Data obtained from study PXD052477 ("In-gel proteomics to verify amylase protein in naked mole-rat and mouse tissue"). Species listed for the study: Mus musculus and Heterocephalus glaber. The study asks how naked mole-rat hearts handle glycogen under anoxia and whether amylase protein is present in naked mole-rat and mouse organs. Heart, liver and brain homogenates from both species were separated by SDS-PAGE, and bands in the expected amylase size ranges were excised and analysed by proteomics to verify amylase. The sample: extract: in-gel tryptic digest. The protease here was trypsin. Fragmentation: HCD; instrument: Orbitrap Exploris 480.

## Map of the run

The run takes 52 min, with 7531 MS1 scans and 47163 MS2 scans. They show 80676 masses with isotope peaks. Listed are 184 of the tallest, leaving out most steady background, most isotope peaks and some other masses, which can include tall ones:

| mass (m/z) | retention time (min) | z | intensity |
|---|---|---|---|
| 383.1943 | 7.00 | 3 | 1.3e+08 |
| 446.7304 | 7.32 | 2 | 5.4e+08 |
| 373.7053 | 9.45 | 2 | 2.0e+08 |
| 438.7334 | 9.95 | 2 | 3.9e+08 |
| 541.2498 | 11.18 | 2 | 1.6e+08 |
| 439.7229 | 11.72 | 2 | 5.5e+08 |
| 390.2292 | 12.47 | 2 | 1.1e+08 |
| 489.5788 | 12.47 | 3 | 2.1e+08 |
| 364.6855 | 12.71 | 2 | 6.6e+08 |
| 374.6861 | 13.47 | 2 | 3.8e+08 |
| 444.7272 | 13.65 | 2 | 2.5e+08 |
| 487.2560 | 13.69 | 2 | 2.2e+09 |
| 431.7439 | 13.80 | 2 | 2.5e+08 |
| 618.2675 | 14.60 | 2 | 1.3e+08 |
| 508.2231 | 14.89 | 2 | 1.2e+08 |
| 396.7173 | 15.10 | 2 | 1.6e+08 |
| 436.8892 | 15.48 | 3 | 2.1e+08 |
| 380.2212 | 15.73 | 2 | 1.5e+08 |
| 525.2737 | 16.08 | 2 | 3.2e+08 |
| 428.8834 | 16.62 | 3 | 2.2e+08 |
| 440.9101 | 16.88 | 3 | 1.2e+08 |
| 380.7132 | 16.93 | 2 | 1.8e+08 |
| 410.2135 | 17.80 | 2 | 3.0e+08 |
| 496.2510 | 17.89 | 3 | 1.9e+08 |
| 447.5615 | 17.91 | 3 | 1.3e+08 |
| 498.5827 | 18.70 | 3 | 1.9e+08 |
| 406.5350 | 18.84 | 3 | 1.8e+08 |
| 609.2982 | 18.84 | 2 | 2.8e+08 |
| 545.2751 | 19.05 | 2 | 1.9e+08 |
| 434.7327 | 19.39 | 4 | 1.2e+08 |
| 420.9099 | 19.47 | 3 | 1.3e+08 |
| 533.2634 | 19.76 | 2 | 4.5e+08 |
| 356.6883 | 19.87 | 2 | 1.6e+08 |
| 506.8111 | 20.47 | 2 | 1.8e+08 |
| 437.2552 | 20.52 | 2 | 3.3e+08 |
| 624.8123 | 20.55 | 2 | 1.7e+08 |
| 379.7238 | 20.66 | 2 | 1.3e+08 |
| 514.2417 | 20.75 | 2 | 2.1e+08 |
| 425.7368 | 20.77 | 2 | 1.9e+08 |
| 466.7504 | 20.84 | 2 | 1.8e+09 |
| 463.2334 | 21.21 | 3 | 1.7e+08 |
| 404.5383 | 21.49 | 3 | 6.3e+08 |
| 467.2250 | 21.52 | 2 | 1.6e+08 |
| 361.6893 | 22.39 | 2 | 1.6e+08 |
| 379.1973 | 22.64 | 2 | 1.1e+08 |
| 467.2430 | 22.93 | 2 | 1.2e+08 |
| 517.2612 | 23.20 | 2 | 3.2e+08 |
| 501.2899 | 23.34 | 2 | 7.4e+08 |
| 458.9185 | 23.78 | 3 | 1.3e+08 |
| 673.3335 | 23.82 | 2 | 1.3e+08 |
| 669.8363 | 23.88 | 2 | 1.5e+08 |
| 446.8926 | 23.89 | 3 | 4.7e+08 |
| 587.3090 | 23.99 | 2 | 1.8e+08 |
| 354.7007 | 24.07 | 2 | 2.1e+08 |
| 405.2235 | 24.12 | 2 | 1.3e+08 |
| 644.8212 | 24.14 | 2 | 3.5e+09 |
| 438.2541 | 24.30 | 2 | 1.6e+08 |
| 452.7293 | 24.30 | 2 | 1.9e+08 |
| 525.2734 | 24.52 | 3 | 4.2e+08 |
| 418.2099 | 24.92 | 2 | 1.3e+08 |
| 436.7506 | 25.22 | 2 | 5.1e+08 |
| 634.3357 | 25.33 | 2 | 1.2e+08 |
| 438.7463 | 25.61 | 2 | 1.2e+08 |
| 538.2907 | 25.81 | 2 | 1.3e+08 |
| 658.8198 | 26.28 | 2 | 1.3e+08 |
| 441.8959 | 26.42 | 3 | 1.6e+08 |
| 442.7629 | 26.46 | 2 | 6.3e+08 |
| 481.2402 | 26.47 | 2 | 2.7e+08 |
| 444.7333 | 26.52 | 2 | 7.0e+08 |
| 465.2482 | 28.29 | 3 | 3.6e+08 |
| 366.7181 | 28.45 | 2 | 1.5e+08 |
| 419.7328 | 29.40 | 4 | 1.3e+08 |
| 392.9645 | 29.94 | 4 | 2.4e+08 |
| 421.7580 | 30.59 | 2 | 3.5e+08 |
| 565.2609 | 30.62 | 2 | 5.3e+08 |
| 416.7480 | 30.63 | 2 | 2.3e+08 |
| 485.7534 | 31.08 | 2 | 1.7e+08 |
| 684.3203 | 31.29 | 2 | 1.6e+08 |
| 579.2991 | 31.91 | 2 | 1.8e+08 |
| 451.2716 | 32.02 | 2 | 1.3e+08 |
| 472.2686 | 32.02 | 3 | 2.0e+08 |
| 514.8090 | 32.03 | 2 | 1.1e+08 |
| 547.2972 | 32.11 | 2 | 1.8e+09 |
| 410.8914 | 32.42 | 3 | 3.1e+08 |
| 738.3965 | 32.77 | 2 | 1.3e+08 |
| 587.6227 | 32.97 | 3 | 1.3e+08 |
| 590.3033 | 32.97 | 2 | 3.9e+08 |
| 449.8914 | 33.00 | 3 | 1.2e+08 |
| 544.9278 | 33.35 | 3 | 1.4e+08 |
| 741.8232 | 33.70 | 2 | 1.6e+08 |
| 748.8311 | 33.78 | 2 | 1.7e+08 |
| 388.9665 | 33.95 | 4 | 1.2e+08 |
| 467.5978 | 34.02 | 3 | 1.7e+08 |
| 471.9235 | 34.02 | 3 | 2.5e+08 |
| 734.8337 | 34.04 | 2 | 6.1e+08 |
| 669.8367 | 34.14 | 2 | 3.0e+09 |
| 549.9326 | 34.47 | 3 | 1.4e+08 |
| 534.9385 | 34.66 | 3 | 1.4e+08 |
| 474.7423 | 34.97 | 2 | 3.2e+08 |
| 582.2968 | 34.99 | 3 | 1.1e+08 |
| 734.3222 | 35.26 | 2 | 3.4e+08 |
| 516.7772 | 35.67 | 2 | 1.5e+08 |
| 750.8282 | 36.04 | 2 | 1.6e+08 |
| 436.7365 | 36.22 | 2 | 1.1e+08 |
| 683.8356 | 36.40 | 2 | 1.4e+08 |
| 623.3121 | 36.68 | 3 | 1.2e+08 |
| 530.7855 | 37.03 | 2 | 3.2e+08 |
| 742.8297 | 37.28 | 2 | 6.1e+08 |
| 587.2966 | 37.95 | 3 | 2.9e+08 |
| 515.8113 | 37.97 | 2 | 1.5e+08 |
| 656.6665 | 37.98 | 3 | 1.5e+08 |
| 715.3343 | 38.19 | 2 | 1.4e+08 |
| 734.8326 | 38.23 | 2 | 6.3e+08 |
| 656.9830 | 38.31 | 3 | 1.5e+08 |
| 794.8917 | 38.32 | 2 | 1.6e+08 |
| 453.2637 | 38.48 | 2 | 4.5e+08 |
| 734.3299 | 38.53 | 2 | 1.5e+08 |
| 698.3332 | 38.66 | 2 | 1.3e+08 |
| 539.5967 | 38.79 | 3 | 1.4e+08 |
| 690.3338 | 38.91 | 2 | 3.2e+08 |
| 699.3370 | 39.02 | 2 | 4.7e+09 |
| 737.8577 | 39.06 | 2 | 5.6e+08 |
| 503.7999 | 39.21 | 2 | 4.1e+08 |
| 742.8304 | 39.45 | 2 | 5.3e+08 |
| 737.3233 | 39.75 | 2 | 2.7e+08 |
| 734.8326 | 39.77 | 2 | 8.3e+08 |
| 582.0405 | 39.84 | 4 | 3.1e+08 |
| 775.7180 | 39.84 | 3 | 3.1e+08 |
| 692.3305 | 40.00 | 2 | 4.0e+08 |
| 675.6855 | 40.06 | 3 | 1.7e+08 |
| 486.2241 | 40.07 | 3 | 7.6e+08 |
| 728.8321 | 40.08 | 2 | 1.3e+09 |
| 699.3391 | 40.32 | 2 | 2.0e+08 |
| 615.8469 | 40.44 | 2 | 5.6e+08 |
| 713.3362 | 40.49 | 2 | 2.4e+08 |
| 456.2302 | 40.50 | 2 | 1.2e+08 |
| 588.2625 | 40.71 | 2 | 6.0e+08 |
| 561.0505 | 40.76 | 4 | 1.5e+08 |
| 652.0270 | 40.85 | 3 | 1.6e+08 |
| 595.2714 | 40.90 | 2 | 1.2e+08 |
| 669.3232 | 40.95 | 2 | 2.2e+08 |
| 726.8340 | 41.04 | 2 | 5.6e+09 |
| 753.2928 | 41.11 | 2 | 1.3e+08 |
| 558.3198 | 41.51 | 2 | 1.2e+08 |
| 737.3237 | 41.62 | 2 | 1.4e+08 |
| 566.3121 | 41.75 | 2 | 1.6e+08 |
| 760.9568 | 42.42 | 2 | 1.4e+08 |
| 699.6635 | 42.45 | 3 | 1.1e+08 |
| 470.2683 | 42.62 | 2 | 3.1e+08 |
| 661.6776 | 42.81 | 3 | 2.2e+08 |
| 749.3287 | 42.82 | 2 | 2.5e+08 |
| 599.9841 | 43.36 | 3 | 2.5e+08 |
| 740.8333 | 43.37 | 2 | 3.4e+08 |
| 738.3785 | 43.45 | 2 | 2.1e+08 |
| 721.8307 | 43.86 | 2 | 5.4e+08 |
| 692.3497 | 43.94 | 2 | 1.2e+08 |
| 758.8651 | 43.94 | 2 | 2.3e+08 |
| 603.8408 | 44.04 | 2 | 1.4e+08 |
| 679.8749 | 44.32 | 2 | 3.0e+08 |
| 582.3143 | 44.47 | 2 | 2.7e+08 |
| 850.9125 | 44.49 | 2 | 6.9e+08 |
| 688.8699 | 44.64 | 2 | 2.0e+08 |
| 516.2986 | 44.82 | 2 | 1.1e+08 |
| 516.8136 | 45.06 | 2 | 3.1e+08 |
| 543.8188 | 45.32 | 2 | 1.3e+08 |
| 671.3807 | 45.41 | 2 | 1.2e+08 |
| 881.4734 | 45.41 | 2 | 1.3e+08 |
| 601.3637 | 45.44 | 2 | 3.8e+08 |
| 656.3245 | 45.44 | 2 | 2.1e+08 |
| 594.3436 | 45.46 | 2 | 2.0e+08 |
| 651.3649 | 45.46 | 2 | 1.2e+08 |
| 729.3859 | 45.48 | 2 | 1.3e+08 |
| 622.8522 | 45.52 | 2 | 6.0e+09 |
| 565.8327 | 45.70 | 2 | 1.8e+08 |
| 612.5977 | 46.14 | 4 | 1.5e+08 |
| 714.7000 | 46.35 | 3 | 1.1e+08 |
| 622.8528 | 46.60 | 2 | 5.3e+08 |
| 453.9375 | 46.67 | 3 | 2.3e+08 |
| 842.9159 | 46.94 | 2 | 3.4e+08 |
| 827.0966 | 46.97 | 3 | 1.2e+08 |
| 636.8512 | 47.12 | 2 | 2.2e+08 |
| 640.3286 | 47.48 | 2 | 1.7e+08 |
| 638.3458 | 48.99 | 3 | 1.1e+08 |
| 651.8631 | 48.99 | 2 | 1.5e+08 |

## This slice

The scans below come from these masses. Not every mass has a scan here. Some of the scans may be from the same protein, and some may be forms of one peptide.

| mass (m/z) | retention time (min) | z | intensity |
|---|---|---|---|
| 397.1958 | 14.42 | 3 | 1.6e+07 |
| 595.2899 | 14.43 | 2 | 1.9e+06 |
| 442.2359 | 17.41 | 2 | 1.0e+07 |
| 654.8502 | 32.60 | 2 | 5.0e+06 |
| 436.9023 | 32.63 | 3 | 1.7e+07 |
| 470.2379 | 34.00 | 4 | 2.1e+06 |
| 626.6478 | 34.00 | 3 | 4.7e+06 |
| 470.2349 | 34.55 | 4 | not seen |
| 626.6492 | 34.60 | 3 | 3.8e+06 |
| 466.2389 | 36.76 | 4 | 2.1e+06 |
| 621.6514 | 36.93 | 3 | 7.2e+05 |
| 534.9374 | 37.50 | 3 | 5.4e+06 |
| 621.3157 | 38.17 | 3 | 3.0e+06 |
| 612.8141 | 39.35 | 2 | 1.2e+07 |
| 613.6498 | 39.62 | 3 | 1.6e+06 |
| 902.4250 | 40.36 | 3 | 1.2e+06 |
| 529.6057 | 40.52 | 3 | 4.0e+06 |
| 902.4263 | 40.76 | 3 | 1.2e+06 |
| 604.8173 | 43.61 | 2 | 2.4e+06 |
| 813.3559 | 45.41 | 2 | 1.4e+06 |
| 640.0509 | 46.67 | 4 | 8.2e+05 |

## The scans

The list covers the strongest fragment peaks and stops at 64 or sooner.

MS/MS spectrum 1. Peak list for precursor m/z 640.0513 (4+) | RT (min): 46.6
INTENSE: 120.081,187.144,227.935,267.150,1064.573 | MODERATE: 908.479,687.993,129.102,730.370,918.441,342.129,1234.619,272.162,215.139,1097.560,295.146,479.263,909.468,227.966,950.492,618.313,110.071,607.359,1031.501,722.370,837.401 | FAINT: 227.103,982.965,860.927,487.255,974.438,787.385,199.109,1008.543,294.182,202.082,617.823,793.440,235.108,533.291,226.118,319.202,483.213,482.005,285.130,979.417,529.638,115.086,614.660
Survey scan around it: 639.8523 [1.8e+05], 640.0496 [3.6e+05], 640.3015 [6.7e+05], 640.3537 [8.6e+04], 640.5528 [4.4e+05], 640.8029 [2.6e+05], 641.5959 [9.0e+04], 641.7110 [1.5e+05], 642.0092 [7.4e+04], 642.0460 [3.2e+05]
Rank 1: FFSNPEDFNPQHFLDDKGQFK, very strong
Source protein: Cytochrome P450 (LOC101707867, G5C9W3, Heterocephalus glaber)
Interpreted peaks: 294.18: y2, 479.26: y4, 607.36: y5, 722.37: y6, 837.40: y7, 950.49: y8, 1097.56: y9, 1234.62: y10, 617.82: y10^2, 730.37: y12^2, 487.26: y12^3, 787.39: y13^2, 860.93: y14^2, 918.44: y15^2, 982.97: y16^2, 1031.50: y17^2, 687.99: y17^3, 295.15: b2, 129.10: y1-H2O, 974.44: y16-NH3^2, 267.15: a2, 199.11: internal PE-CO, 202.08: internal SN, 226.12: internal PQ, 227.10: internal PE, 235.11: internal FS, 342.13: internal PED, 110.07: imm H, 120.08: imm F

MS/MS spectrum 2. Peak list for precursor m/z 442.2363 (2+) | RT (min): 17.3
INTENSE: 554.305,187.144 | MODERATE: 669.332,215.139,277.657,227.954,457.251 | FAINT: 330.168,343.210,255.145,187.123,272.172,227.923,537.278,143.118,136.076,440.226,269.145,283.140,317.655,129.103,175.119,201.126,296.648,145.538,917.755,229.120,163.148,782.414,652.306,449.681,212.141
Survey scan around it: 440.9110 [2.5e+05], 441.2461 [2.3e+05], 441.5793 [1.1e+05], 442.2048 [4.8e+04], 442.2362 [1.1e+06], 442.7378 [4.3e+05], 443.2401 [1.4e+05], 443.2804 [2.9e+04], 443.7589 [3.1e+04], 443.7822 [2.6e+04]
Rank 1: TLDPNAPR, very strong
Source protein: Cytochrome P450 (LOC101707867, G5C9W3, Heterocephalus glaber)
Interpreted peaks: 175.12: y1, 272.17: y2, 343.21: y3, 457.25: y4, 554.31: y5, 277.66: y5^2, 669.33: y6, 782.41: y7, 215.14: b2, 330.17: b3, 255.15: y2-NH3, 440.23: y4-NH3, 537.28: y5-NH3, 269.15: y5-NH3^2, 652.31: y6-NH3, 187.14: a2, 229.12: internal LD, 283.14: internal PNA

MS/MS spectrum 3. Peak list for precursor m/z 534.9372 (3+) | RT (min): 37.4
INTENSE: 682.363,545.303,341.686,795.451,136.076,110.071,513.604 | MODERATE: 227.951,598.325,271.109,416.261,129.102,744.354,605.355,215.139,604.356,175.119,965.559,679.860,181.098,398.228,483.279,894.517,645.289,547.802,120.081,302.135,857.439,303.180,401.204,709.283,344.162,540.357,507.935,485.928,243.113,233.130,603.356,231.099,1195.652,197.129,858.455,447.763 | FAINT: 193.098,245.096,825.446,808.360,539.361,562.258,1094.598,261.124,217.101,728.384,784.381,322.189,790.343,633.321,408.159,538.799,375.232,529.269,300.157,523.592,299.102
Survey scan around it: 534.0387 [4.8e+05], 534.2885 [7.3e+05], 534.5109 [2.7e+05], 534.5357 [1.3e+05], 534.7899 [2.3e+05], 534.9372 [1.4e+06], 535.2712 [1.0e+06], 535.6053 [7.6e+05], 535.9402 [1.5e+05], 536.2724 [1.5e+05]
Rank 1: M[Oxidation]PYTEAVIHEIQR, very strong
Source protein: Cytochrome P450 (LOC101707867, G5C9W3, Heterocephalus glaber) (or a close relative)
Interpreted peaks: 175.12: y1, 303.18: y2, 416.26: y3, 545.30: y4, 682.36: y5, 341.69: y5^2, 795.45: y6, 398.23: y6^2, 894.52: y7, 447.76: y7^2, 965.56: y8, 483.28: y8^2, 1094.60: y9, 547.80: y9^2, 1195.65: y10, 598.33: y10^2, 679.86: y11^2, 728.38: y12^2, 485.93: y12^3, 245.10: b2, 408.16: b3, 709.28: b6, 808.36: b7, 538.80: y9-H2O^2, 181.10: b2-CH4SO, 344.16: b3-CH4SO, 645.29: b6-CH4SO, 744.35: b7-CH4SO, 790.34: b7-H2O, 857.44: b8-CH4SO, 217.10: a2, 513.60: parent-CH4SO^3, 529.27: parent-NH3^3, 231.10: internal TE, 233.13: internal PY-CO, 261.12: internal PY, 300.16: internal EAV, 302.14: internal TEA, 401.20: internal TEAV, 110.07: imm H, 136.08: imm Y

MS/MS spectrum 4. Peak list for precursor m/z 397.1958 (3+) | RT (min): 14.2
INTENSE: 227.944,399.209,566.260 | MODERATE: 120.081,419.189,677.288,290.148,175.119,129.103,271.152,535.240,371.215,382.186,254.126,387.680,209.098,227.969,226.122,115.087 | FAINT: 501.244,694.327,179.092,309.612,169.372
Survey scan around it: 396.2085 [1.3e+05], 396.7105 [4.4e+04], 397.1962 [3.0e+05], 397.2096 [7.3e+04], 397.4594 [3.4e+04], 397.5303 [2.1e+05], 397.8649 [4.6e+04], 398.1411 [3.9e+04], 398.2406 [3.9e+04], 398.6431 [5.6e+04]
Rank 1: NRQPQFEDR, very strong
Source protein: Cytochrome P450 (LOC101707867, G5C9W3, Heterocephalus glaber)
Interpreted peaks: 175.12: y1, 290.15: y2, 419.19: y3, 566.26: y4, 694.33: y5, 271.15: b2, 399.21: b3, 677.29: y5-NH3, 387.68: y6-NH3^2, 254.13: b2-NH3, 382.19: b3-NH3, 371.22: a3, 501.24: internal QPQF, 120.08: imm F

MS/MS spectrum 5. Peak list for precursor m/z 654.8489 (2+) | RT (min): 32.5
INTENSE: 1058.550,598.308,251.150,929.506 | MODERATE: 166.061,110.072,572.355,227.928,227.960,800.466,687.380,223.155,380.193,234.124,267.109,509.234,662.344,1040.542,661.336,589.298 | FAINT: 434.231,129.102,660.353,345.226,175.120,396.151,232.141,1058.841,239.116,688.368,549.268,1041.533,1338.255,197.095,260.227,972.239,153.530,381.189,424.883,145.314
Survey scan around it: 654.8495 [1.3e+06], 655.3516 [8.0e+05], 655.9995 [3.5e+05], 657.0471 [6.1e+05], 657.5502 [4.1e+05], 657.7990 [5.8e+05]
Rank 1: IHEEIDQVIGR, very strong
Source protein: Cytochrome P450 (LOC101707867, G5C9W3, Heterocephalus glaber)
Interpreted peaks: 175.12: y1, 232.14: y2, 345.23: y3, 572.36: y5, 687.38: y6, 800.47: y7, 929.51: y8, 1058.55: y9, 598.31: y10^2, 251.15: b2, 380.19: b3, 509.23: b4, 1040.54: y9-H2O, 589.30: y10-H2O^2, 223.16: a2, 239.12: internal HE-CO, 267.11: internal HE, 396.15: internal HEE, 110.07: imm H

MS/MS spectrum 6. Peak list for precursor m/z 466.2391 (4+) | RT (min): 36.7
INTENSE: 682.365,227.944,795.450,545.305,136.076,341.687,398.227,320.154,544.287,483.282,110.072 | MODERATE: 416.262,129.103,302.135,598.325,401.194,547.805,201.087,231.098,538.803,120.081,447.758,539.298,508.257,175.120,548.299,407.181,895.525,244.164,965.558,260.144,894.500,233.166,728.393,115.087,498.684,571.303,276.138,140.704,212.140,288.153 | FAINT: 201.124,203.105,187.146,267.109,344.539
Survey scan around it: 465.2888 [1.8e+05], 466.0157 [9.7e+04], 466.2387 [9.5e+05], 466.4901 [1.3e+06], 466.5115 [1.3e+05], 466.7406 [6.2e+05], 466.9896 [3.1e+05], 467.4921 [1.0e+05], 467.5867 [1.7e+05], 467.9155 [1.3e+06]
Relative to scan 3, the neutral mass is about 259.14 Da heavier. The peaks in common include that scan's y6^2, y7, y7^2, y8, y8^2, y9^2, y10^2 and y12^2.
Rank 1: M[Oxidation]KMPYTEAVIHEIQR, weak; or MKM[Oxidation]PYTEAVIHEIQR, weak
Source protein: Cytochrome P450 (LOC101707867, G5C9W3, Heterocephalus glaber) (or a close relative)
Interpreted peaks, assuming the first: 175.12: y1, 416.26: y3, 545.31: y4, 682.37: y5, 341.69: y5^2, 795.45: y6, 398.23: y6^2, 894.50: y7, 447.76: y7^2, 965.56: y8, 483.28: y8^2, 547.81: y9^2, 598.33: y10^2, 728.39: y12^2, 276.14: b2, 407.18: b3, 538.80: y9-H2O^2, 539.30: y9-NH3^2, 212.14: b2-CH4SO, 201.09: internal EA, 203.11: internal TE-CO, 231.10: internal TE, 260.14: internal KM, 267.11: internal HE, 302.14: internal TEA, 110.07: imm H, 136.08: imm Y

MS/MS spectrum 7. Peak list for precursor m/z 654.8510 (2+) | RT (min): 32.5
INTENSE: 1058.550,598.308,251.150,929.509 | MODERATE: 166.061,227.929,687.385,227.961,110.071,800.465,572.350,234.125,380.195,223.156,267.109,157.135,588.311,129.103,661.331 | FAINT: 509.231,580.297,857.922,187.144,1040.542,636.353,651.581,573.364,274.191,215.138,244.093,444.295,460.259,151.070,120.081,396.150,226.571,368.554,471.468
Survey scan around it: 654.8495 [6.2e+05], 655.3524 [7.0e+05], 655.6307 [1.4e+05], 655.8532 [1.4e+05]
The same precursor as scan 5 and at about the same time. The peaks in common include that scan's b3, b4, y5, y6, y7, y8, y9 and y10^2.
Rank 1: IHEEIDQVIGR, very strong
Source protein: Cytochrome P450 (LOC101707867, G5C9W3, Heterocephalus glaber)
Interpreted peaks: 444.30: y4, 572.35: y5, 687.39: y6, 800.47: y7, 929.51: y8, 1058.55: y9, 598.31: y10^2, 251.15: b2, 380.20: b3, 509.23: b4, 1040.54: y9-H2O, 223.16: a2, 244.09: internal DQ, 267.11: internal HE, 396.15: internal HEE, 110.07: imm H

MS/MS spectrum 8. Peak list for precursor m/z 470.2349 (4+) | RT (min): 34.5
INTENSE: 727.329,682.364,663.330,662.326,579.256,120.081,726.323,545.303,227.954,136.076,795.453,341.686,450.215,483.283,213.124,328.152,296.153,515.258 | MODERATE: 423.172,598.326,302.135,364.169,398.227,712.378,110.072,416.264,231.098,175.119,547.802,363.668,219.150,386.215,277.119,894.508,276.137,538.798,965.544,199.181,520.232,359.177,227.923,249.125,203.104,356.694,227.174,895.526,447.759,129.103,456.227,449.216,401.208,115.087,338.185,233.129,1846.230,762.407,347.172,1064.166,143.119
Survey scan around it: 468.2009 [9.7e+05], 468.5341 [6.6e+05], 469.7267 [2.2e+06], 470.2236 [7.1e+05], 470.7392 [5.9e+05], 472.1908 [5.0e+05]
Relative to scan 3, the neutral mass is about 275.12 Da heavier. Shared peaks include that scan's y6, y6^2, y7, y7^2, y8, y8^2, y9^2 and y10^2.
Rank 1: M[Oxidation]KM[Oxidation]PYTEAVIHEIQR, strong
Source protein: Cytochrome P450 (LOC101707867, G5C9W3, Heterocephalus glaber) (or a close relative)
Interpreted peaks: 175.12: y1, 416.26: y3, 545.30: y4, 682.36: y5, 341.69: y5^2, 795.45: y6, 398.23: y6^2, 894.51: y7, 447.76: y7^2, 965.54: y8, 483.28: y8^2, 547.80: y9^2, 598.33: y10^2, 276.14: b2, 423.17: b3, 520.23: b4, 538.80: y9-H2O^2, 359.18: b3-CH4SO, 456.23: b4-CH4SO, 302.14: internal TEA, 110.07: imm H, 136.08: imm Y

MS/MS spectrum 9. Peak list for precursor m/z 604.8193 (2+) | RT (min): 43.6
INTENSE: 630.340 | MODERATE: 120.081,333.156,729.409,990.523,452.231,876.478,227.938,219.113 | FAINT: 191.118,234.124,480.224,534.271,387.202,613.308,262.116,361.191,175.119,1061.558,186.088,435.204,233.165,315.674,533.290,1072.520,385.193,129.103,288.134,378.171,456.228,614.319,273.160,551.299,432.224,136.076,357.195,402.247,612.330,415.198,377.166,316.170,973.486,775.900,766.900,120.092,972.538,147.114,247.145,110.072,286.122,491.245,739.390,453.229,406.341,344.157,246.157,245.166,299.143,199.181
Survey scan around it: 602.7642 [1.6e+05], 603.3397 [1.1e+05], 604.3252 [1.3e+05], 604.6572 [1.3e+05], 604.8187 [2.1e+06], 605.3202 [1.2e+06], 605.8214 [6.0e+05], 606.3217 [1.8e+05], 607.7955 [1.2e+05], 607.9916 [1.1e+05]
Rank 1: FANFVPMGVAR, very strong
Source protein: Cytochrome P450 (LOC101707867, G5C9W3, Heterocephalus glaber)
Interpreted peaks: 175.12: y1, 246.16: y2, 402.25: y4, 533.29: y5, 630.34: y6, 315.67: y6^2, 729.41: y7, 876.48: y8, 990.52: y9, 1061.56: y10, 219.11: b2, 333.16: b3, 480.22: b4, 613.31: y6-NH3, 973.49: y9-NH3, 191.12: a2, 452.23: a4, 186.09: internal AN, 247.15: internal FV, 286.12: internal PMG, 361.19: internal NFV, 385.19: internal VPMG, 432.22: internal ANFV, 456.23: internal PMGVA, 120.08: imm F

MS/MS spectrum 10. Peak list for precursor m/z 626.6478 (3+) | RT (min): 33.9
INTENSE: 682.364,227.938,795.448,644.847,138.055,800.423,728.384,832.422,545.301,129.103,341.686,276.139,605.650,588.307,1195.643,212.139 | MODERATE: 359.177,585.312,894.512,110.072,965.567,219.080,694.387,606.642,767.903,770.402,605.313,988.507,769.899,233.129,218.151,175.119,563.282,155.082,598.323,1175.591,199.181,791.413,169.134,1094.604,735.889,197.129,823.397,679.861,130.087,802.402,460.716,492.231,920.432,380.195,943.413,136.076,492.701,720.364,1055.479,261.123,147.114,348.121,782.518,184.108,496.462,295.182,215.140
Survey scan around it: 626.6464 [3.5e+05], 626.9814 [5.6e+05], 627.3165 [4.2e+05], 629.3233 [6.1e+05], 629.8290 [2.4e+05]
Same neutral mass as scan 8, at another charge. The peaks in common include scan 8's b2, y1, y4, y5, y5^2, y6, y7 and y10^2.
Rank 1: M[Oxidation]KM[Oxidation]PYTEAVIHEIQR, very strong
Source protein: Cytochrome P450 (LOC101707867, G5C9W3, Heterocephalus glaber) (or a close relative)
Interpreted peaks: 175.12: y1, 545.30: y4, 682.36: y5, 341.69: y5^2, 795.45: y6, 894.51: y7, 965.57: y8, 1094.60: y9, 1195.64: y10, 598.32: y10^2, 679.86: y11^2, 728.38: y12^2, 276.14: b2, 212.14: b2-CH4SO, 359.18: b3-CH4SO, 605.31: parent-CH4SO^3, 380.20: internal IHE, 110.07: imm H, 136.08: imm Y, 605.65: parent-CH4SO^3+i

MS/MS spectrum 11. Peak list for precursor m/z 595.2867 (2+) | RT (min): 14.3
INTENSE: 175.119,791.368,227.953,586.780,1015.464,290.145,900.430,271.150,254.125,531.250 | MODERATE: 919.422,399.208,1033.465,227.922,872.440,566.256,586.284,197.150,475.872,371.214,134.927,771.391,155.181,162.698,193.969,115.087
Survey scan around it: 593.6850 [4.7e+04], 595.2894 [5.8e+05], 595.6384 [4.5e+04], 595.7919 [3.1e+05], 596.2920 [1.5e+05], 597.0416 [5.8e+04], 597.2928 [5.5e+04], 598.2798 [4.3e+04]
Same neutral mass as scan 4, in a different charge state and at about the same time. Recurring here: that scan's b2, b3, y1, y2 and y4.
Rank 1: NRQPQFEDR, strong
Source protein: Cytochrome P450 (LOC101707867, G5C9W3, Heterocephalus glaber)
Interpreted peaks: 175.12: y1, 290.15: y2, 566.26: y4, 791.37: y6, 919.42: y7, 271.15: b2, 399.21: b3, 771.39: b6, 900.43: b7, 1015.46: b8, 254.13: b2-NH3, 371.21: a3, 872.44: a7, 586.28: parent-H2O^2, 586.78: parent-NH3^2

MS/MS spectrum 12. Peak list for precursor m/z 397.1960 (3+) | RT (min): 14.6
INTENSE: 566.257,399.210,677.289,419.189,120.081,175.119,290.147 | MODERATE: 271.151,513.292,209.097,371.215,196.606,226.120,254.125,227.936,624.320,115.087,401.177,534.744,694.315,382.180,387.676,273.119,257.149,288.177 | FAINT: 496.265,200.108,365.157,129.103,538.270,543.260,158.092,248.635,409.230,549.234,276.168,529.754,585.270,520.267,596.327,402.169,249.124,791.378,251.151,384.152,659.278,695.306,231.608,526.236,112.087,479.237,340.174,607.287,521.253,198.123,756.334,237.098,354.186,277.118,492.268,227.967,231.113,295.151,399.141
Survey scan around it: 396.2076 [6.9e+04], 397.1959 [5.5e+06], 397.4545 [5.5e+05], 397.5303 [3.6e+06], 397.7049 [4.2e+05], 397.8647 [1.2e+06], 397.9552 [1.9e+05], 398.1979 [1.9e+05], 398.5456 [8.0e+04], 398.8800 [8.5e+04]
Same precursor as scan 4 and at about the same time. The peaks in common include that scan's b2, b3, y1, y2, y3, y4 and y5.
Rank 1: NRQPQFEDR, very strong
Source protein: Cytochrome P450 (LOC101707867, G5C9W3, Heterocephalus glaber)
Interpreted peaks: 175.12: y1, 290.15: y2, 419.19: y3, 566.26: y4, 694.32: y5, 538.27: y8^2, 271.15: b2, 399.21: b3, 200.11: b3^2, 496.27: b4, 248.64: b4^2, 624.32: b5, 158.09: y1-NH3, 273.12: y2-NH3, 401.18: y3-H2O, 549.23: y4-NH3, 677.29: y5-NH3, 387.68: y6-NH3^2, 529.75: y8-NH3^2, 254.13: b2-NH3, 382.18: b3-NH3, 479.24: b4-NH3, 371.22: a3, 596.33: a5, 198.12: internal QP-CO, 226.12: internal QP, 249.12: internal FE-CO, 277.12: internal FE, 112.09: imm R-NH3, 120.08: imm F

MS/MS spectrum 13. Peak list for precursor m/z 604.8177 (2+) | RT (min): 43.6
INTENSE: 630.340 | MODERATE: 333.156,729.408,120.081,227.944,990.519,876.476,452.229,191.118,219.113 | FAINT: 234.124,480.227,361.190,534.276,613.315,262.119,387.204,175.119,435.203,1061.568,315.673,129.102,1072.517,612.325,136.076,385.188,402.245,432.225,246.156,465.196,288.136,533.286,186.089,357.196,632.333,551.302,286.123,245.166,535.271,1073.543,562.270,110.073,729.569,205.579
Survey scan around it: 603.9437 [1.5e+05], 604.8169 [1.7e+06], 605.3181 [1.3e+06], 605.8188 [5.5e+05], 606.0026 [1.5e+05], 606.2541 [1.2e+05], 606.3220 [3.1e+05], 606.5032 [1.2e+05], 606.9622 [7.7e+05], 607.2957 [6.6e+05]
Same precursor as scan 9 and at about the same time. Recurring here: that scan's y2, y4, y5, y6, y6^2, y7, y8 and y9.
Rank 1: FANFVPMGVAR, very strong
Source protein: Cytochrome P450 (LOC101707867, G5C9W3, Heterocephalus glaber)
Interpreted peaks: 175.12: y1, 246.16: y2, 402.25: y4, 533.29: y5, 630.34: y6, 315.67: y6^2, 729.41: y7, 876.48: y8, 990.52: y9, 219.11: b2, 333.16: b3, 480.23: b4, 613.32: y6-NH3, 562.27: b5-NH3, 191.12: a2, 452.23: a4, 186.09: internal AN, 234.12: internal NF-CO, 262.12: internal NF, 286.12: internal PMG, 288.14: internal MGV, 361.19: internal NFV, 385.19: internal VPMG, 432.23: internal ANFV, 120.08: imm F

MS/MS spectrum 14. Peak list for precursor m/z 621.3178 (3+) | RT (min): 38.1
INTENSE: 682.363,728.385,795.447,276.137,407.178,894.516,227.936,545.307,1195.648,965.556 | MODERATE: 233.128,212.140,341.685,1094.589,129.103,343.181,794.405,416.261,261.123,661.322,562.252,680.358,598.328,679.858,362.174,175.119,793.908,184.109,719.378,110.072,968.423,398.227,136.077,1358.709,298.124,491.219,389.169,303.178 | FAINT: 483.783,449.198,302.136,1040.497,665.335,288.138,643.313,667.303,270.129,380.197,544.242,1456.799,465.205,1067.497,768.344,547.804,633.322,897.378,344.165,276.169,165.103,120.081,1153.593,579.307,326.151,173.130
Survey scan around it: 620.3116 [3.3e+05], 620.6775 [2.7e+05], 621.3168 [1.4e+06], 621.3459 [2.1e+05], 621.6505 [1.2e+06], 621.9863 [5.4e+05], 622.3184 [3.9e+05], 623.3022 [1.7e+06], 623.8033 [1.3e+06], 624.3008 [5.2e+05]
Compared with scan 8, this peptide measures about 15.98 Da lighter. The peaks in common include scan 8's y5, y5^2, y6, y6^2, y7, y8, y9^2 and y10^2.
Rank 1: M[Oxidation]KMPYTEAVIHEIQR, very strong
Source protein: Cytochrome P450 (LOC101707867, G5C9W3, Heterocephalus glaber) (or a close relative)
Interpreted peaks: 175.12: y1, 303.18: y2, 416.26: y3, 545.31: y4, 682.36: y5, 341.69: y5^2, 795.45: y6, 398.23: y6^2, 894.52: y7, 965.56: y8, 1094.59: y9, 547.80: y9^2, 1195.65: y10, 598.33: y10^2, 1358.71: y11, 679.86: y11^2, 728.39: y12^2, 793.91: y13^2, 276.14: b2, 407.18: b3, 667.30: b5, 768.34: b6, 897.38: b7, 449.20: b7^2, 968.42: b8, 1067.50: b9, 665.34: y5-NH3, 719.38: y12-H2O^2, 212.14: b2-CH4SO, 343.18: b3-CH4SO, 389.17: b3-H2O, 233.13: internal PY-CO, 261.12: internal PY, 302.14: internal TEA, 362.17: internal PYT, 380.20: internal IHE, 562.25: internal PYTEA, 661.32: internal PYTEAV, 110.07: imm H, 136.08: imm Y, 680.36: y11^2+i, 794.41: y13^2+i

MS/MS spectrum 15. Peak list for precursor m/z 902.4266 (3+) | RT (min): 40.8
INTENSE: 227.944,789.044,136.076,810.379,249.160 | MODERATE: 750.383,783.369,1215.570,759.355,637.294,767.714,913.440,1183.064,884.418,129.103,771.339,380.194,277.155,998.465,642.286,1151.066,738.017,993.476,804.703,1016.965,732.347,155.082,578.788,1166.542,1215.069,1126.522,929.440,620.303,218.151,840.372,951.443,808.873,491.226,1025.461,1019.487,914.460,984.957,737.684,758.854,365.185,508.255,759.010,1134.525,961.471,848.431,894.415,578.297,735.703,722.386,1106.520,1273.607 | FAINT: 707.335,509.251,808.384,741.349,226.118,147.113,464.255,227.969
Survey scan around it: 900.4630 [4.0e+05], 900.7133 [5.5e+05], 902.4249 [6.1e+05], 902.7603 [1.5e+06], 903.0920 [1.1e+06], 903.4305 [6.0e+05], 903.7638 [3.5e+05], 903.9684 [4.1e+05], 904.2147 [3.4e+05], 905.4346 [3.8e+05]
Rank 1: YLPGPQQEIYKDM[Oxidation]QNLENYM[Oxidation]AK, very strong
Source protein: Cytochrome P450 (LOC101707867, G5C9W3, Heterocephalus glaber)
Interpreted peaks: 147.11: y1, 218.15: y2, 365.19: y3, 642.29: y5, 771.34: y6, 884.42: y7, 998.47: y8, 1126.52: y9, 758.85: y12^2, 840.37: y13^2, 1025.46: y16^2, 1166.54: y19^2, 1215.07: y20^2, 810.38: y20^3, 277.16: b2, 913.44: b8, 129.10: y1-H2O, 464.26: y4-CH4SO, 578.30: y5-CH4SO, 707.34: y6-CH4SO, 491.23: y8-NH3^2, 1016.97: y16-NH3^2, 1183.06: y20-CH4SO^2, 249.16: a2, 380.19: internal PGPQ, 508.26: internal PGPQQ, 637.29: internal PGPQQE, 136.08: imm Y, 1215.57: y20^2+i

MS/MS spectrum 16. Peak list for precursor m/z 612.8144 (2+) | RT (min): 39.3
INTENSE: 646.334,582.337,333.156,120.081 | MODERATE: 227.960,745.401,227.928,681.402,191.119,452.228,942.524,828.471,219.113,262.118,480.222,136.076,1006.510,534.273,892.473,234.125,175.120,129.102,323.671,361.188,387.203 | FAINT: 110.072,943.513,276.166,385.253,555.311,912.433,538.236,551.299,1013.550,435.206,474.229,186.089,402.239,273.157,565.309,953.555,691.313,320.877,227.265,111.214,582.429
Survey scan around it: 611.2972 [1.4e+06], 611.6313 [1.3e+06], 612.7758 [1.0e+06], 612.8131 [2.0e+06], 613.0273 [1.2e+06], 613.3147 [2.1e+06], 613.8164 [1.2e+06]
Relative to scan 9, the neutral mass is about 15.99 Da heavier. The peaks in common include scan 9's b2, b3, b4, y1 and y4. Moved by the same mass, divided by the ion's charge: that scan's y6 to 646.33, y6^2 to 323.67, y7 to 745.40, y8 to 892.47, y9 to 1006.51.
Rank 1: FANFVPM[Oxidation]GVAR, very strong
Source protein: Cytochrome P450 (LOC101707867, G5C9W3, Heterocephalus glaber)
Interpreted peaks: 175.12: y1, 402.24: y4, 646.33: y6, 323.67: y6^2, 745.40: y7, 892.47: y8, 1006.51: y9, 219.11: b2, 333.16: b3, 480.22: b4, 582.34: y6-CH4SO, 681.40: y7-CH4SO, 828.47: y8-CH4SO, 1013.55: y10-CH4SO, 191.12: a2, 452.23: a4, 186.09: internal AN, 234.13: internal NF-CO, 262.12: internal NF, 361.19: internal NFV, 120.08: imm F

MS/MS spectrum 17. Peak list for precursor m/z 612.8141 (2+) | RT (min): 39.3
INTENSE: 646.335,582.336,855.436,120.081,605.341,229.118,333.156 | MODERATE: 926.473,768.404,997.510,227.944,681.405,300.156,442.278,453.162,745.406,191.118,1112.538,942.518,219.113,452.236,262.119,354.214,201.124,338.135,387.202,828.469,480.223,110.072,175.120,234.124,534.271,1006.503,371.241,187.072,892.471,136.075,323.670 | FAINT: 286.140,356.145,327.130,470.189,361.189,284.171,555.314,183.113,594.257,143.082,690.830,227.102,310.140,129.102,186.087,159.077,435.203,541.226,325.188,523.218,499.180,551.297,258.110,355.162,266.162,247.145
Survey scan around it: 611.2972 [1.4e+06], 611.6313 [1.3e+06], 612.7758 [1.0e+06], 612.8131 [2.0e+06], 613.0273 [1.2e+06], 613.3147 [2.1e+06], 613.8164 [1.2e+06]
Same precursor as scan 16 and at about the same time. Recurring here: that scan's b3, b4, y1, y6, y6^2, y7, y8 and y9.
Rank 1: FANFVPM[Oxidation]GVAR, very strong
Source protein: Cytochrome P450 (LOC101707867, G5C9W3, Heterocephalus glaber)
Interpreted peaks: 175.12: y1, 646.34: y6, 323.67: y6^2, 745.41: y7, 892.47: y8, 1006.50: y9, 219.11: b2, 333.16: b3, 480.22: b4, 582.34: y6-CH4SO, 681.41: y7-CH4SO, 828.47: y8-CH4SO, 942.52: y9-CH4SO, 191.12: a2, 361.19: internal NFV, 120.08: imm F

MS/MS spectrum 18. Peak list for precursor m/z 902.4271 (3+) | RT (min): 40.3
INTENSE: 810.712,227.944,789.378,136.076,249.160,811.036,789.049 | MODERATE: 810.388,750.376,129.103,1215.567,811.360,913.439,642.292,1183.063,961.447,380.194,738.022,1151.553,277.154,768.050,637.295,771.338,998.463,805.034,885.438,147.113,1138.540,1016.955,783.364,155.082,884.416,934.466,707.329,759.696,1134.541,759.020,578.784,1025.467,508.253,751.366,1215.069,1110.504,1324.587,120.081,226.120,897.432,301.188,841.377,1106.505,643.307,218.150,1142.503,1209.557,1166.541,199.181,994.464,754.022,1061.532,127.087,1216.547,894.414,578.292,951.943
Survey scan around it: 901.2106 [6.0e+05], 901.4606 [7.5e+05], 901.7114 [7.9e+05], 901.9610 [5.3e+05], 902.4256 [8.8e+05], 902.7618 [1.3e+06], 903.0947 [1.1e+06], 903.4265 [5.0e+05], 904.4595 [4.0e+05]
Same precursor as scan 15 and at about the same time. Recurring here: that scan's y2, y5, y6, y7, y8, y16^2, y19^2 and y20^2.
Rank 1: YLPGPQQEIYKDM[Oxidation]QNLENYM[Oxidation]AK, very strong
Source protein: Cytochrome P450 (LOC101707867, G5C9W3, Heterocephalus glaber)
Interpreted peaks: 147.11: y1, 218.15: y2, 642.29: y5, 771.34: y6, 884.42: y7, 998.46: y8, 961.45: y15^2, 1025.47: y16^2, 1166.54: y19^2, 1215.07: y20^2, 277.15: b2, 913.44: b8, 129.10: y1-H2O, 301.19: y3-CH4SO, 578.29: y5-CH4SO, 934.47: y8-CH4SO, 1209.56: y10-CH4SO, 1324.59: y11-CH4SO, 1016.96: y16-NH3^2, 1134.54: y19-CH4SO^2, 1183.06: y20-CH4SO^2, 249.16: a2, 380.19: internal PGPQ, 508.25: internal PGPQQ, 637.30: internal PGPQQE, 136.08: imm Y, 1215.57: y20^2+i

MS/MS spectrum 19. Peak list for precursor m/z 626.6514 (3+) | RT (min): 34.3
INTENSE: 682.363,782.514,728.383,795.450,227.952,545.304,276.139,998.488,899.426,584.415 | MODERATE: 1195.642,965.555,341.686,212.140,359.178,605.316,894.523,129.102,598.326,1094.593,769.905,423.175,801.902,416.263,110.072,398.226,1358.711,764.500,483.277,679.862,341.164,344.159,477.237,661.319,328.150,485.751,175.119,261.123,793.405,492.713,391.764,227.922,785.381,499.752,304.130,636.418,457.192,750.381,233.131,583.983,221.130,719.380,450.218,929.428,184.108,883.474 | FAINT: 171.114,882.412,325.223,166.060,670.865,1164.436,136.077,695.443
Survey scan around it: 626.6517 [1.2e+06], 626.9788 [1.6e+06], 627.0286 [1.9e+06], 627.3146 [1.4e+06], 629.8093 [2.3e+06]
Same precursor as scan 10 and at about the same time. Recurring here: that scan's y6, y7, y8, y9, y10, y10^2, y11^2 and y12^2.
Rank 1: M[Oxidation]KM[Oxidation]PYTEAVIHEIQR, strong
Source protein: Cytochrome P450 (LOC101707867, G5C9W3, Heterocephalus glaber) (or a close relative)
Interpreted peaks: 175.12: y1, 416.26: y3, 545.30: y4, 682.36: y5, 341.69: y5^2, 795.45: y6, 398.23: y6^2, 894.52: y7, 965.56: y8, 483.28: y8^2, 1094.59: y9, 1195.64: y10, 598.33: y10^2, 1358.71: y11, 679.86: y11^2, 728.38: y12^2, 801.90: y13^2, 276.14: b2, 423.18: b3, 457.19: b7^2, 492.71: b8^2, 719.38: y12-H2O^2, 769.91: y13-CH4SO^2, 212.14: b2-CH4SO, 359.18: b3-CH4SO, 605.32: parent-CH4SO^3, 171.11: internal AV, 233.13: internal PY-CO, 261.12: internal PY, 661.32: internal PYTEAV, 110.07: imm H, 136.08: imm Y
Apparently also in the isolation window: DGLQNEKNVVPTPVKIK, charge 3, m/z 627.03; its peaks: 584.42: y5, 782.51: y7, 785.38: b7, 899.43: b8, 998.49: b9

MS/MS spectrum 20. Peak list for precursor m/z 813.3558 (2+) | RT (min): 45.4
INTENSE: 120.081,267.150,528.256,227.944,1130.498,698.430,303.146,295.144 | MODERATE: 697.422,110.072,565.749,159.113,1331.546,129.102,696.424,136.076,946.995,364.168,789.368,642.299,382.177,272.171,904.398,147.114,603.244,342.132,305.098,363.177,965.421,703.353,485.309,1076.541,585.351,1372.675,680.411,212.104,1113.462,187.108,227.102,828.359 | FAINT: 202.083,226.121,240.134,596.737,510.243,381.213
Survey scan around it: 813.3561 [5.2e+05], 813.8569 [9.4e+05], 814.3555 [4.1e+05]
Against scan 1, this peptide measures about 931.48 Da lighter. The peaks in common include scan 1's b2. Shifted by that mass, divided by the ion's charge: scan 1's y10 to 303.15 (y2 here), y17^2 to 565.75 (y9^2 here).
Rank 1: FFSNPEDFNPQHF, very strong
Source protein: Cytochrome P450 (LOC101707867, G5C9W3, Heterocephalus glaber)
Interpreted peaks: 303.15: y2, 528.26: y4, 642.30: y5, 789.37: y6, 904.40: y7, 1130.50: y9, 565.75: y9^2, 295.14: b2, 382.18: b3, 510.24: y4-H2O, 1113.46: y9-NH3, 364.17: b3-H2O, 267.15: a2, 202.08: internal SN, 212.10: internal NP, 226.12: internal PQ, 227.10: internal PE, 342.13: internal PED, 363.18: internal PQH, 603.24: internal PEDFN, 110.07: imm H, 120.08: imm F

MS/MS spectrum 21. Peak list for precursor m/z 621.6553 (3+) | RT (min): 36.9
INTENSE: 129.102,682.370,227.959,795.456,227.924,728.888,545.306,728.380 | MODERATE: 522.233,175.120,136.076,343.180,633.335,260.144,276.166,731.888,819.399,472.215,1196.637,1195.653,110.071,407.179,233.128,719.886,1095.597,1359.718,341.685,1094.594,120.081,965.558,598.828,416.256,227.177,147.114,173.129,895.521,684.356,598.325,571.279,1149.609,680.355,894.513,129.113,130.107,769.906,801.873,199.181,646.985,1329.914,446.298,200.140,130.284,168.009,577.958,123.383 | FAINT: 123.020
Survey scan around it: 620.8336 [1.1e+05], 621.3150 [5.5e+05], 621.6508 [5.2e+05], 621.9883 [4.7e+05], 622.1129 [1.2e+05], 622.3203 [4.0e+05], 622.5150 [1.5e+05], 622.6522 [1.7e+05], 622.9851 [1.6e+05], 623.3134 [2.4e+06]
Rank 1: MKM[Oxidation]PYTEAVIHEIQR with an M+1 precursor, strong
Source protein: Cytochrome P450 (LOC101707867, G5C9W3, Heterocephalus glaber) (or a close relative)
Interpreted peaks: 175.12: y1, 416.26: y3, 545.31: y4, 682.37: y5, 341.69: y5^2, 795.46: y6, 894.51: y7, 965.56: y8, 1094.59: y9, 1195.65: y10, 598.33: y10^2, 728.38: y12^2, 260.14: b2, 407.18: b3, 343.18: b3-CH4SO, 110.07: imm H, 129.11: imm R, 136.08: imm Y, 598.83: y10^2+i, 728.89: y12^2+i, 895.52: y7+i, 1095.60: y9+i

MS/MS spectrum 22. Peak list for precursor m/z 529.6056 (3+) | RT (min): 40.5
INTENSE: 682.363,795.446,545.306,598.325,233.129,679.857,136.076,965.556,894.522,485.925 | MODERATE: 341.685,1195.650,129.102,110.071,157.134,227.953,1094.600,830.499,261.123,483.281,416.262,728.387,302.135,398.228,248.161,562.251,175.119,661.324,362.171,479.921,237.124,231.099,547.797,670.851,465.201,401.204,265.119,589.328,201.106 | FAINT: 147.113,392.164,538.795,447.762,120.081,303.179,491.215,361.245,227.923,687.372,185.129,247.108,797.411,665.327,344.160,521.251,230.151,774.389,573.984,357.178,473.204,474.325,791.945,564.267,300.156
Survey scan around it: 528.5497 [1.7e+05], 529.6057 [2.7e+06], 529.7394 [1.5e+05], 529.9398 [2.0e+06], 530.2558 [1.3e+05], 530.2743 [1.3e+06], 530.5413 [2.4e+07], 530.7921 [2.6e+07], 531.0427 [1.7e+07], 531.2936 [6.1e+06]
Relative to scan 3, the neutral mass is about 15.99 Da lighter. Shared peaks include scan 3's y8^2, y9, y9^2, y10, y10^2, y11^2, y12^2 and y12^3. Moved by the same mass: scan 3's b3 to 392.16.
Rank 1: MPYTEAVIHEIQR, very strong
Source protein: Cytochrome P450 (LOC101707867, G5C9W3, Heterocephalus glaber) (or a close relative)
Interpreted peaks: 175.12: y1, 303.18: y2, 416.26: y3, 545.31: y4, 682.36: y5, 341.69: y5^2, 795.45: y6, 398.23: y6^2, 894.52: y7, 447.76: y7^2, 965.56: y8, 483.28: y8^2, 1094.60: y9, 547.80: y9^2, 1195.65: y10, 598.33: y10^2, 679.86: y11^2, 728.39: y12^2, 485.93: y12^3, 392.16: b3, 538.80: y9-H2O^2, 670.85: y11-H2O^2, 201.11: a2, 231.10: internal TE, 233.13: internal PY-CO, 237.12: internal YT-CO, 247.11: internal YT-H2O, 261.12: internal PY, 265.12: internal YT, 300.16: internal EAV, 302.14: internal TEA, 344.16: internal PYT-H2O, 362.17: internal PYT, 401.20: internal TEAV, 465.20: internal YTEA, 491.22: internal PYTE, 562.25: internal PYTEA, 661.32: internal PYTEAV, 110.07: imm H, 136.08: imm Y

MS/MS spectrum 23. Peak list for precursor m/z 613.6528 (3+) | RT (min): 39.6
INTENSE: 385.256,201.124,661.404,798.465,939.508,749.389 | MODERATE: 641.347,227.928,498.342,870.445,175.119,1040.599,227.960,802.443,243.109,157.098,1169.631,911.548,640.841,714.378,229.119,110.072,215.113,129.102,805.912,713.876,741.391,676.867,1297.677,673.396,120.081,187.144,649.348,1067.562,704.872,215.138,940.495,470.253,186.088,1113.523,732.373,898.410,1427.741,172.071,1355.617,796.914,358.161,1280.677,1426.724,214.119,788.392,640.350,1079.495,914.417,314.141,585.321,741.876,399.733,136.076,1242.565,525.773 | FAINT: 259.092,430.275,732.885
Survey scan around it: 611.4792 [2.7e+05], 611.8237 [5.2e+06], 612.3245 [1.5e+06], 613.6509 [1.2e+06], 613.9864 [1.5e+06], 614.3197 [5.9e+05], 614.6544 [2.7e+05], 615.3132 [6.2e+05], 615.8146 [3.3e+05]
Rank 1: VGGGAAEQEELHYIPIR, very strong
Source protein: Serine/threonine-protein kinase Nek9 (Nek9, A0AAX6NUM7, Heterocephalus glaber)
Interpreted peaks: 175.12: y1, 385.26: y3, 498.34: y4, 661.40: y5, 798.47: y6, 399.73: y6^2, 911.55: y7, 1040.60: y8, 1169.63: y9, 585.32: y9^2, 1297.68: y10, 649.35: y10^2, 1426.72: y11, 713.88: y11^2, 749.39: y12^2, 870.45: y16^2, 157.10: b2, 214.12: b3, 1280.68: y10-NH3, 640.35: y10-H2O^2, 640.84: y10-NH3^2, 704.87: y11-H2O^2, 129.10: a2, 172.07: internal GGG, 186.09: internal GGA, 243.11: internal GGGA, 259.09: internal EE, 110.07: imm H, 136.08: imm Y, 641.35: y10-NH3^2+i, 714.38: y11^2+i

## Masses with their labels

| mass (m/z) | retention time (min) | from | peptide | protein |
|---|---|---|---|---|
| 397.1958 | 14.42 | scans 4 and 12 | NRQPQFEDR | Cytochrome P450 (G5C9W3) |
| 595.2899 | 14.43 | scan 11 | NRQPQFEDR | Cytochrome P450 (G5C9W3) |
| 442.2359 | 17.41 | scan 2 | TLDPNAPR | Cytochrome P450 (G5C9W3) |
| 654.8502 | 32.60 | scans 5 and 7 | IHEEIDQVIGR | Cytochrome P450 (G5C9W3) |
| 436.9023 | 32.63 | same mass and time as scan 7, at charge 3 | IHEEIDQVIGR | Cytochrome P450 (G5C9W3) |
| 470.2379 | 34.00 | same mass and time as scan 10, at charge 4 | M[Oxidation]KM[Oxidation]PYTEAVIHEIQR | Cytochrome P450 (G5C9W3) (or a close relative) |
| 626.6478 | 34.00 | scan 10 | M[Oxidation]KM[Oxidation]PYTEAVIHEIQR | Cytochrome P450 (G5C9W3) (or a close relative) |
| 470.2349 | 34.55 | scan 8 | M[Oxidation]KM[Oxidation]PYTEAVIHEIQR | Cytochrome P450 (G5C9W3) (or a close relative) |
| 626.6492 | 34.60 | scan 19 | M[Oxidation]KM[Oxidation]PYTEAVIHEIQR | Cytochrome P450 (G5C9W3) (or a close relative) |
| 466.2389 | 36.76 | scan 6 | M[Oxidation]KMPYTEAVIHEIQR (site uncertain) | Cytochrome P450 (G5C9W3) (or a close relative) |
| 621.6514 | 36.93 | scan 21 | MKM[Oxidation]PYTEAVIHEIQR with an M+1 precursor | Cytochrome P450 (G5C9W3) (or a close relative) |
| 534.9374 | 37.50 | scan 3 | M[Oxidation]PYTEAVIHEIQR | Cytochrome P450 (G5C9W3) (or a close relative) |
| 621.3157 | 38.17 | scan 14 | M[Oxidation]KMPYTEAVIHEIQR | Cytochrome P450 (G5C9W3) (or a close relative) |
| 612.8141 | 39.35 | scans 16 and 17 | FANFVPM[Oxidation]GVAR | Cytochrome P450 (G5C9W3) |
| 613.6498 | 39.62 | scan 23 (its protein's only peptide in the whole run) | VGGGAAEQEELHYIPIR | Nek9 (rests on one peptide) |
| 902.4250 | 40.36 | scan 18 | YLPGPQQEIYKDM[Oxidation]QNLENYM[Oxidation]AK | Cytochrome P450 (G5C9W3) |
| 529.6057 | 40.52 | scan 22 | MPYTEAVIHEIQR | Cytochrome P450 (G5C9W3) (or a close relative) |
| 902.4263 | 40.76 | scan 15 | YLPGPQQEIYKDM[Oxidation]QNLENYM[Oxidation]AK | Cytochrome P450 (G5C9W3) |
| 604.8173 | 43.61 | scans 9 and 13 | FANFVPMGVAR | Cytochrome P450 (G5C9W3) |
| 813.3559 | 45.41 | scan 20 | FFSNPEDFNPQHF | Cytochrome P450 (G5C9W3) |
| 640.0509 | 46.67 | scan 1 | FFSNPEDFNPQHFLDDKGQFK | Cytochrome P450 (G5C9W3) |

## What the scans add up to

- Scans 1, 2, 3, 4, 5, 6, 7, 8, 9, 10, 11, 12, 13, 14, 15, 16, 17, 18, 19, 20, 21 and 22: 9 peptides of Cytochrome P450 (LOC101707867, G5C9W3, Heterocephalus glaber). These scans cover residues 229-250, 258-265, 327-372 and 404-424 of its 494 residues. 2 of the peptides could also come from a close relative.